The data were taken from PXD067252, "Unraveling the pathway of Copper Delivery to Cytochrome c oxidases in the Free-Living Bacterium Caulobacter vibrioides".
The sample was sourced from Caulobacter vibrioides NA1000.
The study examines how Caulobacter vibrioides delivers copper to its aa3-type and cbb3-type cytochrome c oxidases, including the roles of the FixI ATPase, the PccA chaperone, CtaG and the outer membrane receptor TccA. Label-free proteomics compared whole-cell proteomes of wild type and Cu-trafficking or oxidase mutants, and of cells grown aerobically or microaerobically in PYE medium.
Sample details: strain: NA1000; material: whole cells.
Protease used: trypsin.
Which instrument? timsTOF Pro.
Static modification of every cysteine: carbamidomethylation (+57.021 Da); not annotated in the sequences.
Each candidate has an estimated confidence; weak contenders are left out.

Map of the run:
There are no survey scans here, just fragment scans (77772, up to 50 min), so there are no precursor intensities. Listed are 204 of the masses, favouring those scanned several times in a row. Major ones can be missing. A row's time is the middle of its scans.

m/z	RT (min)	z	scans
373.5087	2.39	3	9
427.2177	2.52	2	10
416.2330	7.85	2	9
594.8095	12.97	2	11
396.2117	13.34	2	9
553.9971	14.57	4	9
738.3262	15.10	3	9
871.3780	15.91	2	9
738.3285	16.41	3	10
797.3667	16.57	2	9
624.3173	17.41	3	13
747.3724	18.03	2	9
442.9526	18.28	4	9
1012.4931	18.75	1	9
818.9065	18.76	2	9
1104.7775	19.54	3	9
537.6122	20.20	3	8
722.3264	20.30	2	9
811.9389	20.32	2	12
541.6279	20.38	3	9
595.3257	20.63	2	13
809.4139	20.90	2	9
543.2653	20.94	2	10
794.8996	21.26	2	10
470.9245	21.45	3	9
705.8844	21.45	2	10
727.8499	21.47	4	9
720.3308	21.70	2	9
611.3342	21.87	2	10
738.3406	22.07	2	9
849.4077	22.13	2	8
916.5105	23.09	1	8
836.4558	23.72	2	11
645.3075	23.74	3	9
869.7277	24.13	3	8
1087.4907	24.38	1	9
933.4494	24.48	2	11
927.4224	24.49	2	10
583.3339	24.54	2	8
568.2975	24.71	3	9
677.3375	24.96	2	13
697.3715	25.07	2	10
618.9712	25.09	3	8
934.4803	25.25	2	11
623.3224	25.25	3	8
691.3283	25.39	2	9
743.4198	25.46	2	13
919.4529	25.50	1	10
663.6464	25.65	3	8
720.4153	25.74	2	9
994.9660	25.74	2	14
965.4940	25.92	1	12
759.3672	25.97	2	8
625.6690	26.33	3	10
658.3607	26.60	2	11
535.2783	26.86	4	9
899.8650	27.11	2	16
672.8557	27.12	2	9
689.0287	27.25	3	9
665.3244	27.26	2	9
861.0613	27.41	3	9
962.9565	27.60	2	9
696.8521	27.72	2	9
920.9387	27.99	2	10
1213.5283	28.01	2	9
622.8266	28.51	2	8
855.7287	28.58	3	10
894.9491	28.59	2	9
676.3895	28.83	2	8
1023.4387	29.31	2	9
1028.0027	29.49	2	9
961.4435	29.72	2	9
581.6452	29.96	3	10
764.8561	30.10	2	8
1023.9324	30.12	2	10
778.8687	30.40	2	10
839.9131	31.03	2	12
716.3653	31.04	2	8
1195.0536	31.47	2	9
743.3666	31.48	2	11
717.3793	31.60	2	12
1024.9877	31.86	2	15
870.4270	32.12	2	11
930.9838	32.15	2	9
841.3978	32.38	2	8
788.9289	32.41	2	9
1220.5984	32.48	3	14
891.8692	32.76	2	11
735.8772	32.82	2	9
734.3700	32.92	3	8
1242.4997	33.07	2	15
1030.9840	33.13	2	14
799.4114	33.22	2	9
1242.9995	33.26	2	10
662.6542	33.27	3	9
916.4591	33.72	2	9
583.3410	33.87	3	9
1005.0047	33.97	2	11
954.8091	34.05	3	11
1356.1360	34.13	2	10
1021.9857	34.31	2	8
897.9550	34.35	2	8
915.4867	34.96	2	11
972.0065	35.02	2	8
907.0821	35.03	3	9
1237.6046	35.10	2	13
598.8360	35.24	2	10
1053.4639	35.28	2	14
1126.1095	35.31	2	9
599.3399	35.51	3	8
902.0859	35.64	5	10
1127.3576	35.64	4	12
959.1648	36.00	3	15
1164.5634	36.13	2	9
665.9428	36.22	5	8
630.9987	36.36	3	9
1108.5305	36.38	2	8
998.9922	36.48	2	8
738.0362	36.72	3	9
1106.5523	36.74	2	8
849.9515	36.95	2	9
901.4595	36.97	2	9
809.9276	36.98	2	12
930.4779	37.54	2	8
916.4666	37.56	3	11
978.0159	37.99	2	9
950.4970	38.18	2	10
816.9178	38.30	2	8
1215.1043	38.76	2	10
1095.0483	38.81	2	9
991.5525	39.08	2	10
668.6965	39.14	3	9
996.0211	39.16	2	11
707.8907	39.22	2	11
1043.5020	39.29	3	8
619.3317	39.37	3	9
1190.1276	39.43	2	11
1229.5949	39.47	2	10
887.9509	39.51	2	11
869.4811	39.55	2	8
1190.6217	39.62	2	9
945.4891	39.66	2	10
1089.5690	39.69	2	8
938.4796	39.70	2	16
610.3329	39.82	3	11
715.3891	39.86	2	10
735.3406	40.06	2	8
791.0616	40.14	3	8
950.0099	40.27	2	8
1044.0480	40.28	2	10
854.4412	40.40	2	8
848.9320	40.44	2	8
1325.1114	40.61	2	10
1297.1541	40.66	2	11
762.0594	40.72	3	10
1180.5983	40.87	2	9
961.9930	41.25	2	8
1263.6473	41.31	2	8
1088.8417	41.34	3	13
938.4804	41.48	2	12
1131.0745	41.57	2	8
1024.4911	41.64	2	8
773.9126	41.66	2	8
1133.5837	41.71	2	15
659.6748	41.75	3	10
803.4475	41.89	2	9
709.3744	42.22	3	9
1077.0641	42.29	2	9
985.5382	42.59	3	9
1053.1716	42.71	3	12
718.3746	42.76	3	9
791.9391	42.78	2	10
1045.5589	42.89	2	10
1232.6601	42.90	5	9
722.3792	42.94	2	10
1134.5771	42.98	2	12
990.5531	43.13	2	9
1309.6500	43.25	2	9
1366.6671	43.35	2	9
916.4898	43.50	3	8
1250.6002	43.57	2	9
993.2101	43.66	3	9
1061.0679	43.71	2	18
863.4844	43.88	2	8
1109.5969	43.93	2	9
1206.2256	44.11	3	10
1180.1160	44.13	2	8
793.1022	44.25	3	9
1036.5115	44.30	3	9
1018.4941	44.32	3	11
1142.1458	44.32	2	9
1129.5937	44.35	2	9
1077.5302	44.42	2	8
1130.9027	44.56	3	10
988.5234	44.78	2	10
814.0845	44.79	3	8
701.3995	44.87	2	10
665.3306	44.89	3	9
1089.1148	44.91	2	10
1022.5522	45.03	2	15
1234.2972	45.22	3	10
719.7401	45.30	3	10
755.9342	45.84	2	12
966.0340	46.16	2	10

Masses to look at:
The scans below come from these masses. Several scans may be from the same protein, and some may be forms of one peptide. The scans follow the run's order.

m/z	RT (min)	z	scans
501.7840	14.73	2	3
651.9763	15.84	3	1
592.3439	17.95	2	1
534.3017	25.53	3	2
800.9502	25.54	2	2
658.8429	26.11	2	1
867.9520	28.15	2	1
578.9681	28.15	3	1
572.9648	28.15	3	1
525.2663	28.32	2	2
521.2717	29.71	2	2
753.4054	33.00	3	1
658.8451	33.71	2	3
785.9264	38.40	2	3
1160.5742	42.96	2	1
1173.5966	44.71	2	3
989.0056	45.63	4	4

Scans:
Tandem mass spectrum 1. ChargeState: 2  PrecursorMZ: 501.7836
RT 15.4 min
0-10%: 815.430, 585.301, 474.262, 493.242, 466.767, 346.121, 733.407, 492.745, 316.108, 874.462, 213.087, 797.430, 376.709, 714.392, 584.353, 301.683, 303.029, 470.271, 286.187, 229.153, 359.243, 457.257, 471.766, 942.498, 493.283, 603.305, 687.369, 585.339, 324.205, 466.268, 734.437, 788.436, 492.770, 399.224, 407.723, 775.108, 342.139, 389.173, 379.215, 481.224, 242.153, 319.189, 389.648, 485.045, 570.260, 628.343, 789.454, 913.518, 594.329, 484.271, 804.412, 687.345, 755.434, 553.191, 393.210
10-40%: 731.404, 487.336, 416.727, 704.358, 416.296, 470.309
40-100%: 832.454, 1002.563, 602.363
Peak annotations:
ion	m/z
y_2-NH3	286.187
y_5(2+)	301.683
y_7-H2O(2+)	407.723
y_3	416.296
y_7(2+)	416.727
y_8-H2O(2+)	457.257
y_8(2+)	466.268
y_4-NH3	470.309
y_4	487.336
parent-H2O(2+)	492.770
y_5-H2O	584.353
y_5-NH3	585.339
y_5	602.363
y_6	731.404
y_7-NH3	815.430
y_7	832.454
y_8-H2O	913.518
parent	1002.563
Top candidate: AVTEDAIRK, probability 0.99

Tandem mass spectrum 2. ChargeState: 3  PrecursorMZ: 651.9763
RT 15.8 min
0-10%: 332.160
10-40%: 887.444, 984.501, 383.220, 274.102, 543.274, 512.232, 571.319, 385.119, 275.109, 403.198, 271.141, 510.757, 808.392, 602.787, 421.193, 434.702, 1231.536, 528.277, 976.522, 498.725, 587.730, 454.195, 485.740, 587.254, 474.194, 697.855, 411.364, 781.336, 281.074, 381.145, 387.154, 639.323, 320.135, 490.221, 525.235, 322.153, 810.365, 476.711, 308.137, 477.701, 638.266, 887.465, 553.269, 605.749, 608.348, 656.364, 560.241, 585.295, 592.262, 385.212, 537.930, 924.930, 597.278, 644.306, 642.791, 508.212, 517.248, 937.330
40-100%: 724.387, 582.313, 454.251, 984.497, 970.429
Peak annotations:
ion	m/z
internal AAQ	271.141
b_3	274.102
internal PYA	332.160
y_3	383.220
internal PYAA	403.198
y_4	454.251
b_10-H2O(2+)	476.711
b_11-H2O(2+)	525.235
y_10(2+)	543.274
b_6	560.241
y_5	582.313
y_13(2+)	697.855
y_7	724.387
y_8	887.444
y_18-H2O(2+)	924.930
b_10	970.429
y_9	984.501
Top candidate: SDAAQSHTATPYAAQAHAR, probability 0.99

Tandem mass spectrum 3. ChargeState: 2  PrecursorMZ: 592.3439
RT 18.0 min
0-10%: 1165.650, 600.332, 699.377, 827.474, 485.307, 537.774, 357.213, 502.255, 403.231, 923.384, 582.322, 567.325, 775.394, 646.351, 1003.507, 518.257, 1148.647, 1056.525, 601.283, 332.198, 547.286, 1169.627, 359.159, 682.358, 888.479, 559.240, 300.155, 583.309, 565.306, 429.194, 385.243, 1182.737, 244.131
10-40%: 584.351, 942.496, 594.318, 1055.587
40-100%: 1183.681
Peak annotations:
ion	m/z
b_3	357.213
b_4	485.307
y_5-NH3	567.325
b_5-H2O	582.322
b_5-NH3	583.309
y_5	584.351
b_5	600.332
y_6-NH3	682.358
y_6	699.377
y_7	827.474
y_8	942.496
y_9	1055.587
parent	1183.681
Top candidate: KLDKDPLAQR, probability 0.99

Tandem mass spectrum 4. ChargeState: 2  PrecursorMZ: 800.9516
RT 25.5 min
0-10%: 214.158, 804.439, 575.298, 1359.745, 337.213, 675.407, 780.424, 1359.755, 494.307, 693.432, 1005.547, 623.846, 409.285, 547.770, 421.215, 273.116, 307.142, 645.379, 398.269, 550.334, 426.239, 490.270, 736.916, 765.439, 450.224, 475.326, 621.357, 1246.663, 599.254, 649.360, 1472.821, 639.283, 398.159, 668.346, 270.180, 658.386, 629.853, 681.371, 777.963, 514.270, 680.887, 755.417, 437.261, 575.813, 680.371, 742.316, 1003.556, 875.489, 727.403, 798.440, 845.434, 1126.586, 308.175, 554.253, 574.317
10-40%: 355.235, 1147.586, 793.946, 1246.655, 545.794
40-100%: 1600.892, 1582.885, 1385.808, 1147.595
Peak annotations:
ion	m/z
a_2	214.158
internal LVG	270.180
b_3	355.235
y_4	475.326
b_5-NH3	494.307
y_10(2+)	545.794
y_12(2+)	623.846
y_6-NH3	658.386
y_6	675.407
y_13(2+)	680.371
y_14(2+)	736.916
b_8-NH3	780.424
y_7	804.439
y_8	875.489
y_9	1003.556
b_11	1126.586
y_11	1147.595
y_12	1246.663
y_13	1359.745
y_14	1472.821
parent	1600.892
Top candidate: QILVGSQAEAESIKK, probability 0.50; else QIIVGSQAEAESIKK, probability 0.50
I/L variants: identical fragment masses.

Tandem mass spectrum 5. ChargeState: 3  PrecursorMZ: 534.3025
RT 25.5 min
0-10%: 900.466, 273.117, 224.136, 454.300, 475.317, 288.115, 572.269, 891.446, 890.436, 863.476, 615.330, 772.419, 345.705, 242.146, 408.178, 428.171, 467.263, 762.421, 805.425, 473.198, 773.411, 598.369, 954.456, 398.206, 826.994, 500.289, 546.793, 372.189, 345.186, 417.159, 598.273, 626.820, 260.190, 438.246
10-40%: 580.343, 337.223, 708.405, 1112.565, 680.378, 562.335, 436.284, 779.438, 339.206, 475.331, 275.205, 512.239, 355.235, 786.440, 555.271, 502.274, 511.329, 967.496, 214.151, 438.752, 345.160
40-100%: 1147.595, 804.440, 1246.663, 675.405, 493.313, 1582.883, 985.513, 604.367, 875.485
Peak annotations:
ion	m/z
a_2	214.151
b_2-H2O	224.136
b_2	242.146
internal GSQ	273.117
y_2	275.205
b_3-H2O	337.223
b_3	355.235
internal VGSQ	372.189
internal EAES	417.159
y_8(2+)	438.246
b_4	454.300
y_4	475.331
b_5-H2O	493.313
y_9(2+)	502.274
b_5	511.329
b_6-H2O	580.343
y_5	604.367
y_12-NH3(2+)	615.330
y_6	675.405
y_13(2+)	680.378
b_7-H2O	708.405
b_8-H2O	779.438
y_7-H2O	786.440
y_7	804.440
y_8	875.485
y_11	1147.595
y_12	1246.663
Top candidate: QILVGSQAEAESIKK, probability 0.50; else QIIVGSQAEAESIKK, probability 0.50
I/L variants: identical fragment masses.

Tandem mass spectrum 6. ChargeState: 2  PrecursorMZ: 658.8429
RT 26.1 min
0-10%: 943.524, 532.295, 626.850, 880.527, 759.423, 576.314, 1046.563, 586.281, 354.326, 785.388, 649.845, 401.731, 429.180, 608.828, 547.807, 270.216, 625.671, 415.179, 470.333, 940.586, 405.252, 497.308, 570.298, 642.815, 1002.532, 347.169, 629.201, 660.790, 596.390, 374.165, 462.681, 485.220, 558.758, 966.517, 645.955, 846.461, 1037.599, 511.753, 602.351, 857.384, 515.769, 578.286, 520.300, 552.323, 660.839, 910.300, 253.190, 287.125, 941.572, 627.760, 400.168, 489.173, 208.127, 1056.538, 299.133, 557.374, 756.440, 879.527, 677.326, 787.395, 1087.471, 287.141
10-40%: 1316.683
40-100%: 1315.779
Peak annotations:
ion	m/z
b_5	374.165
y_8(2+)	515.769
y_4	532.295
y_5-CH4SO	596.390
parent-H2O(2+)	649.845
b_8	785.388
y_6	846.461
y_7	943.524
Top candidate: TGGASPWKPM[Oxidation]LR, probability 0.90

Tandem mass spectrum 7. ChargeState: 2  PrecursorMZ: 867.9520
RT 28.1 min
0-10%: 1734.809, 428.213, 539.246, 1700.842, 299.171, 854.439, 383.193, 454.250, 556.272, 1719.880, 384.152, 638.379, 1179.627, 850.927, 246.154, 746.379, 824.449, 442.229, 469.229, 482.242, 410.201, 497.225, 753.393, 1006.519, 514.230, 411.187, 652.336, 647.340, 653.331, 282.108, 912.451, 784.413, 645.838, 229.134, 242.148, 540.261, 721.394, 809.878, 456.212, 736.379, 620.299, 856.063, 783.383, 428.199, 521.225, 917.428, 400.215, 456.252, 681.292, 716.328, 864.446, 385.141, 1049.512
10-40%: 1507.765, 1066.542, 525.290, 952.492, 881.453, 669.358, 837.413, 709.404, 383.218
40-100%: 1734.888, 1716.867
Peak annotations:
ion	m/z
internal QL	242.148
y_2	246.154
b_3	299.171
y_3	383.218
b_4-H2O	410.201
b_4-NH3	411.187
b_4	428.213
internal AEQL	442.229
y_4	454.250
y_5	525.290
b_5-NH3	539.246
b_5	556.272
y_6	638.379
y_13-NH3(2+)	645.838
b_6-NH3	652.336
b_6	669.358
y_7	709.404
b_15-H2O(2+)	736.379
y_8	824.449
b_8-NH3	837.413
b_8	854.439
y_9-NH3	864.446
y_9	881.453
y_10	952.492
y_11-NH3	1049.512
y_11	1066.542
y_12	1179.627
y_15	1507.765
parent	1734.888
Top candidate: QVAEQLNAGDALAAHAR, probability 0.99

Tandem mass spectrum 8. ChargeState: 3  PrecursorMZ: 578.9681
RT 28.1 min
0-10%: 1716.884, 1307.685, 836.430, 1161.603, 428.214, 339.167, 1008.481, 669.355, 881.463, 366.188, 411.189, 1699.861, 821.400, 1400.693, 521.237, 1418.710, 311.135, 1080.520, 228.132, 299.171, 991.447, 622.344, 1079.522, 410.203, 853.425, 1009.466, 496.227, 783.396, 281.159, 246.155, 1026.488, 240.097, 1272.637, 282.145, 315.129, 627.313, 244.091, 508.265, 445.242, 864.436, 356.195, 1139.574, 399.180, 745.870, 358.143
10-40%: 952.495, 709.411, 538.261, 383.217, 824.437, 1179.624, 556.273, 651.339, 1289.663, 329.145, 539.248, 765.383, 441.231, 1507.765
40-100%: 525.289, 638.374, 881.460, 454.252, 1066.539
Same neutral mass as scan 7, in a different charge state and at about the same time. Shared peaks include that scan's y_6, y_7, y_8, y_9, y_10, y_11, y_12 and y_15.
Peak annotations:
ion	m/z
b_2	228.132
internal AGD	244.091
y_2	246.155
b_3-H2O	281.159
b_3-NH3	282.145
b_3	299.171
internal AEQ-H2O	311.135
internal AGDA	315.129
internal AEQ	329.145
internal QLN	356.195
y_3-NH3	366.188
y_3	383.217
b_4-H2O	410.203
b_4-NH3	411.189
b_4	428.214
y_9(2+)	441.231
y_4	454.252
y_5-NH3	508.265
y_5	525.289
b_5-H2O	538.261
b_5-NH3	539.248
b_5	556.273
y_6	638.374
b_6	669.355
y_7	709.411
y_15-NH3(2+)	745.870
b_7-H2O	765.383
b_7	783.396
y_8	824.437
b_8-H2O	836.430
y_9-NH3	864.436
y_9	881.460
y_10	952.495
b_10-H2O	1008.481
b_10-NH3	1009.466
b_10	1026.488
y_11	1066.539
y_12-H2O	1161.603
y_12	1179.624
y_13-H2O	1289.663
y_13	1307.685
y_14-H2O	1418.710
y_15	1507.765
Top candidate: QVAEQLNAGDALAAHAR, probability 0.99

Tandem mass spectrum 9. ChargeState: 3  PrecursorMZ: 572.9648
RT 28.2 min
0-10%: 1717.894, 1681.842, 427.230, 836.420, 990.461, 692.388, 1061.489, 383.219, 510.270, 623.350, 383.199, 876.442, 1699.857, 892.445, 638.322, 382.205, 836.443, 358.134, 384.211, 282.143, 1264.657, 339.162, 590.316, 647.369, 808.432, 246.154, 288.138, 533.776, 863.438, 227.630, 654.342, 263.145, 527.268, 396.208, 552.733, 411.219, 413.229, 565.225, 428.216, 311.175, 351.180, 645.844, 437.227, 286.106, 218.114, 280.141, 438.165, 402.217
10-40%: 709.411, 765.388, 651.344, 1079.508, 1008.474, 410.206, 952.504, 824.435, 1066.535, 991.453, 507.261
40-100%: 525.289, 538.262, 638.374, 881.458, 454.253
Relative to scan 8, this peptide measures about 18.01 Da lighter. The peaks in common include that scan's y_4, y_5, y_6, y_7, y_8, y_9, y_10 and y_11. Shifted by that mass: scan 8's b_4 to 410.206, b_5 to 538.262, b_6 to 651.344, b_7 to 765.388, b_10 to 1008.474.
Peak annotations:
ion	m/z
y_4(2+)	227.630
y_2	246.154
y_5(2+)	263.145
internal AAH	280.141
b_3-NH3	282.143
y_6-NH3(2+)	311.175
internal AAHA	351.180
internal NAGD	358.134
a_4	382.205
y_3	383.219
b_4	410.206
internal QLNA	427.230
y_4-NH3	437.227
y_4	454.253
a_5	510.270
y_5	525.289
y_11(2+)	533.776
b_5	538.262
y_12(2+)	590.316
a_6	623.350
y_6	638.374
b_6	651.344
y_13(2+)	654.342
y_7-NH3	692.388
y_7	709.411
b_7	765.388
a_8	808.432
y_8	824.435
b_8	836.420
y_9-H2O	863.438
y_9	881.458
y_10	952.504
b_10-H2O	990.461
b_10-NH3	991.453
b_10	1008.474
b_11-H2O	1061.489
y_11	1066.535
b_11	1079.508
Top candidate: QVAE[Dehydrated]QLNAGDALAAHAR, probability 0.85

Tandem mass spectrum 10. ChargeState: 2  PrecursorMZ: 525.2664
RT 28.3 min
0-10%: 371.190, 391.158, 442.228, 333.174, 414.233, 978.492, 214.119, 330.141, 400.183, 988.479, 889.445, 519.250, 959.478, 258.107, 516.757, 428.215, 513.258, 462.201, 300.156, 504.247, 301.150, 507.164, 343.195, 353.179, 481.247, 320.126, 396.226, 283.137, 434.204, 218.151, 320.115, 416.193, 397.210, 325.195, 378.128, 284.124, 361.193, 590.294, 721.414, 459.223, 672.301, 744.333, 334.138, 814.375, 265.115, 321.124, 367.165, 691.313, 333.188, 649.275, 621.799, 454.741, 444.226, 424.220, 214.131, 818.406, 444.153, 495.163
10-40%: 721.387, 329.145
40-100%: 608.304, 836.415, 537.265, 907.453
Peak annotations:
ion	m/z
b_3	214.119
y_2	218.151
internal AAD	258.107
internal ADI	300.156
a_4	301.150
internal GFD	320.126
b_4	329.145
y_3	333.174
internal FDA	334.138
y_7(2+)	361.193
internal AADI	371.190
internal AGFD	391.158
a_5	414.233
b_5-H2O	424.220
b_5	442.228
b_6	513.258
parent-NH3(2+)	516.757
y_5-H2O	519.250
y_5	537.265
y_6-H2O	590.294
y_6	608.304
y_7	721.387
b_9-H2O	814.375
y_8-H2O	818.406
y_8	836.415
y_9-H2O	889.445
y_9	907.453
y_10	978.492
Top candidate: AAADIAGFDAK, probability 0.99

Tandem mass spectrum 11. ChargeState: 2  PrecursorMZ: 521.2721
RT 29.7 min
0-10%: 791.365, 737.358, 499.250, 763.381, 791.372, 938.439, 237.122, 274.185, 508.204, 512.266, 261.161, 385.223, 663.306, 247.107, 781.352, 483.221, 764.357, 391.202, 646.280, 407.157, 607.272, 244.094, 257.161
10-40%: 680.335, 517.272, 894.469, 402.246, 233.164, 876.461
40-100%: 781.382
Peak annotations:
ion	m/z
a_2	233.164
internal DQ	244.094
y_2-NH3	257.161
b_2	261.161
y_2	274.185
y_3-NH3	385.223
y_3	402.246
internal YDQ	407.157
internal TYDQ	508.204
parent-H2O(2+)	512.266
y_4	517.272
y_5-NH3	663.306
y_5	680.335
y_6-NH3	764.357
y_6	781.382
y_7-H2O	876.461
y_7	894.469
Top candidate: FLTYDQVR, probability 0.99

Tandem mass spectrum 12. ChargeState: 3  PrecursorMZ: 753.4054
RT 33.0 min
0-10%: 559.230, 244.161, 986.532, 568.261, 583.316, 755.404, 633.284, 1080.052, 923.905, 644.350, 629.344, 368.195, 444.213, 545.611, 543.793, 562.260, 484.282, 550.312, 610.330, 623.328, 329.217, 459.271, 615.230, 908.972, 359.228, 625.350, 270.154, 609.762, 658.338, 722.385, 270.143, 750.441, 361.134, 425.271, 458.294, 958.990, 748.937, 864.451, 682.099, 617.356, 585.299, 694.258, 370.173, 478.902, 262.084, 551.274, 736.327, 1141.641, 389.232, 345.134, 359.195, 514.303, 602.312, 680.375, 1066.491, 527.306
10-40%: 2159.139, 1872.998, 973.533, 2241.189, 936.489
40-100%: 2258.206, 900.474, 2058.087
Peak annotations:
ion	m/z
b_3-H2O	270.143
y_4	458.294
b_12(2+)	550.312
y_11(2+)	644.350
b_10	900.474
y_18(2+)	936.489
y_9	973.533
y_21(2+)	1080.052
y_20	2058.087
y_21	2159.139
parent	2258.206
Top candidate: VTSVAGAGKEAKWEGTIDLTPK, probability 0.90

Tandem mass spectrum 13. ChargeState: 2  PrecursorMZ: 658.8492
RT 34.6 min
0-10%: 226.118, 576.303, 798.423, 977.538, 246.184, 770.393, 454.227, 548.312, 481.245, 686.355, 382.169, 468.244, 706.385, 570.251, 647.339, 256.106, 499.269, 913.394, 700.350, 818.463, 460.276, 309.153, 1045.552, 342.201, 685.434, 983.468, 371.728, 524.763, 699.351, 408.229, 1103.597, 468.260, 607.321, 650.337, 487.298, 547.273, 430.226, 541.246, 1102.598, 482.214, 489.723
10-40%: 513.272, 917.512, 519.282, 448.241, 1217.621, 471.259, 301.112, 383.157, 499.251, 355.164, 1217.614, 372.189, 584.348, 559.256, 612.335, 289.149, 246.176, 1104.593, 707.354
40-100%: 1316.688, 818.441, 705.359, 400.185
Peak annotations:
ion	m/z
y_2	246.184
a_4	372.189
b_4-H2O	382.169
b_4-NH3	383.157
b_4	400.185
y_4-H2O	430.226
y_4	448.241
a_5	471.259
b_5-H2O	481.245
b_5	499.251
y_5	519.282
b_6	612.335
parent-NH3(2+)	650.337
y_6	705.359
b_7	798.423
y_7	818.441
y_8	917.512
y_9	1045.552
y_10	1102.598
y_10 13C	1103.597
y_11	1217.614
parent	1316.688
Top candidate: VN[Deamidated]GQVIWASDVK, probability 0.99

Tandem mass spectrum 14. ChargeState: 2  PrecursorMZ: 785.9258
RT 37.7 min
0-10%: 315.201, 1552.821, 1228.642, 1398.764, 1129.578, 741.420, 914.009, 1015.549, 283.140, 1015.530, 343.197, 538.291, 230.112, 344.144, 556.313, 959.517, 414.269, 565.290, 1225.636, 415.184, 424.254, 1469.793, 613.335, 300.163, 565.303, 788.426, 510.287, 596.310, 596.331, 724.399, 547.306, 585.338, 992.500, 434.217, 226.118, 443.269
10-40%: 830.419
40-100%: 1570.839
Peak annotations: nothing assigned
Top candidate: not identified

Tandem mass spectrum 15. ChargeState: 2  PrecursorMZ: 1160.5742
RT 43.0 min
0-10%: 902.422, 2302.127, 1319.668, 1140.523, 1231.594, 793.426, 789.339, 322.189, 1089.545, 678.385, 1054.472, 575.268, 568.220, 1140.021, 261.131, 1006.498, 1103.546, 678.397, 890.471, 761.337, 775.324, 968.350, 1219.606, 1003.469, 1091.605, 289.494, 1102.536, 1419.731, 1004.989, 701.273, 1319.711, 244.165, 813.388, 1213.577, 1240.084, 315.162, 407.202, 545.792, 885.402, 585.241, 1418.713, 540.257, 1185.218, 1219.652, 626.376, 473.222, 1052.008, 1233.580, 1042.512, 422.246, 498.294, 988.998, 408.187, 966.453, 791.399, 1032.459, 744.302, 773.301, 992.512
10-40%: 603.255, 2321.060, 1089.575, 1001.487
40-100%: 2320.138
Peak annotations:
ion	m/z
y_2	322.189
b_6-H2O	585.241
b_6	603.255
y_6	678.397
b_7	789.339
y_7	793.426
b_8-NH3	885.402
b_8	902.422
y_9	992.512
b_9	1001.487
y_10	1089.575
b_10	1102.536
b_10 13C	1103.546
b_11-H2O	1213.577
b_11	1231.594
y_12	1319.668
y_13	1418.713
parent	2320.138
Top candidate: GCASQVWLVTEPQADGSIVFR, probability 0.99

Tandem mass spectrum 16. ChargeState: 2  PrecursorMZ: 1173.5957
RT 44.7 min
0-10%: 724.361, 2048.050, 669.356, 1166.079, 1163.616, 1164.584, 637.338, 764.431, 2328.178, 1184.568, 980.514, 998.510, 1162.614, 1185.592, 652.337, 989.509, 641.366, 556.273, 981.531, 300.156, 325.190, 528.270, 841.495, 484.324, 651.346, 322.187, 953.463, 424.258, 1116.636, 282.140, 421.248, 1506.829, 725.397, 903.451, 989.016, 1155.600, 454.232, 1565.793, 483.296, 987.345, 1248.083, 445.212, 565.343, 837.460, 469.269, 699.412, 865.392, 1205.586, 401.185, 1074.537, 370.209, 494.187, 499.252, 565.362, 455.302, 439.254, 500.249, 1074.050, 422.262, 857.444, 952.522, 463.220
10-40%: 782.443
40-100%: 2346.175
Peak annotations:
ion	m/z
b_3-H2O	282.140
b_3	300.156
y_2	322.187
internal AVAQ	370.209
y_3	421.248
internal PLDI	439.254
internal SEVF	463.220
b_5	499.252
b_6	556.273
y_5	637.338
a_7	641.366
b_7-H2O	651.346
b_7-NH3	652.337
b_7	669.356
y_6	724.361
b_8-H2O	764.431
b_8	782.443
y_7	837.460
b_10-H2O	980.514
b_10	998.510
y_10	1162.614
parent-H2O(2+)	1164.584
b_12	1184.568
parent	2346.175
Top candidate: EAVAQGLISEGEPLDISSEVFR, probability 0.99

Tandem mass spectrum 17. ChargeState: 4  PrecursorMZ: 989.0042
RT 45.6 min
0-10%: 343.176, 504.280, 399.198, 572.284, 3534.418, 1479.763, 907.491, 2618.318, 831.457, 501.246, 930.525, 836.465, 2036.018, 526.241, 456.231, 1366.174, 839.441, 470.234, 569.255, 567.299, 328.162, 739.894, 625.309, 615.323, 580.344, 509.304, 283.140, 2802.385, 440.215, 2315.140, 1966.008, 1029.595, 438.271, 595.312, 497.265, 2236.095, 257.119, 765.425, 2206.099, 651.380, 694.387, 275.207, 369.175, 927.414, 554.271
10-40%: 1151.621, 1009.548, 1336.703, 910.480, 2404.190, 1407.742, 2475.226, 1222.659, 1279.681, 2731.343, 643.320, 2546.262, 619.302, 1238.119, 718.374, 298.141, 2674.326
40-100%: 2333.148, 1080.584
Peak annotations:
ion	m/z
y_2	275.207
internal PAE	298.141
b_3	343.176
internal APAE	369.175
internal PVAVA	438.271
internal PAEAA	440.215
b_5	501.246
y_5	504.280
b_6-H2O	554.271
internal PAEAAE	569.255
b_6	572.284
a_7	615.323
y_6	619.302
b_7-H2O	625.309
b_7	643.320
y_7	718.374
y_8	831.457
b_9	839.441
b_10	910.480
y_9	930.525
b_11	1009.548
y_10	1029.595
b_12	1080.584
b_13	1151.621
b_14	1222.659
y_24(2+)	1238.119
b_15	1279.681
b_16	1336.703
y_28(2+)	1366.174
b_17	1407.742
y_19	2036.018
y_21	2236.095
y_22-H2O	2315.140
y_22	2333.148
y_23	2404.190
y_24	2475.226
y_25	2546.262
y_27	2674.326
y_28	2731.343
y_29	2802.385
Top candidate: WGVSAAAPVAVAAAGGAAAAPAEAAEEQTEFTVVLVDGGDKK, probability 0.90

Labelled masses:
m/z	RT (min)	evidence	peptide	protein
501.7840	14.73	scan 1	AVTEDAIRK	Parvulin-like PPIase (A0A0H3CAX1)
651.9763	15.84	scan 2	SDAAQSHTATPYAAQAHAR	Urea carboxylase-associated protein 2 (A0A0H3C8G8)
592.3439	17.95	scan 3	KLDKDPLAQR	Parvulin-like PPIase (A0A0H3CAX1)
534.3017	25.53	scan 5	QILVGSQAEAESIKK (I or L uncertain)	Parvulin-like PPIase (A0A0H3CAX1)
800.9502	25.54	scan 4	QILVGSQAEAESIKK (I or L uncertain)	Parvulin-like PPIase (A0A0H3CAX1)
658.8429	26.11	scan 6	TGGASPWKPM[Oxidation]LR	Nodulin-21 / CCC1-related protein (A0A0H3C5H0)
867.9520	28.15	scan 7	QVAEQLNAGDALAAHAR	Nodulin-21 / CCC1-related protein (A0A0H3C5H0)
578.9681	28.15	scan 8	QVAEQLNAGDALAAHAR	Nodulin-21 / CCC1-related protein (A0A0H3C5H0)
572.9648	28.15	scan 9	QVAE[Dehydrated]QLNAGDALAAHAR	Nodulin-21 / CCC1-related protein (A0A0H3C5H0)
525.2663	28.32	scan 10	AAADIAGFDAK	sufE
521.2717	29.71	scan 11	FLTYDQVR	Parvulin-like PPIase (A0A0H3CAX1)
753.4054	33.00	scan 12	VTSVAGAGKEAKWEGTIDLTPK	rplU
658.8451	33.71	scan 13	VN[Deamidated]GQVIWASDVK	Parvulin-like PPIase (A0A0H3CAX1)
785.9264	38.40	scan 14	not assigned	-
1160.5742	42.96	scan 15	GCASQVWLVTEPQADGSIVFR	sufE
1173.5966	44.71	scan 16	EAVAQGLISEGEPLDISSEVFR	Parvulin-like PPIase (A0A0H3CAX1)
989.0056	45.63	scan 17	WGVSAAAPVAVAAAGGAAAAPAEAAEEQTEFTVVLVDGGDKK	-

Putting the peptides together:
- Scans 1, 3, 4, 5, 11, 13 and 16: 6 peptides of Parvulin-like PPIase (CCNA_03163, A0A0H3CAX1). These scans cover residues 45-56, 58-79, 99-108, 130-138, 157-171 and 259-266 of its 323 residues.
- Scans 6, 7, 8 and 9: 2 peptides of Nodulin-21 / CCC1-related protein (CCNA_00754, A0A0H3C5H0). These scans cover residues 118-134 and 199-210 of its 233 residues.
- Scans 10 and 15: 2 peptides of Cysteine desulfurase subunit SufE (sufE, A0A0H3C7C1). These scans cover residues 52-72 and 95-105 of its 141 residues.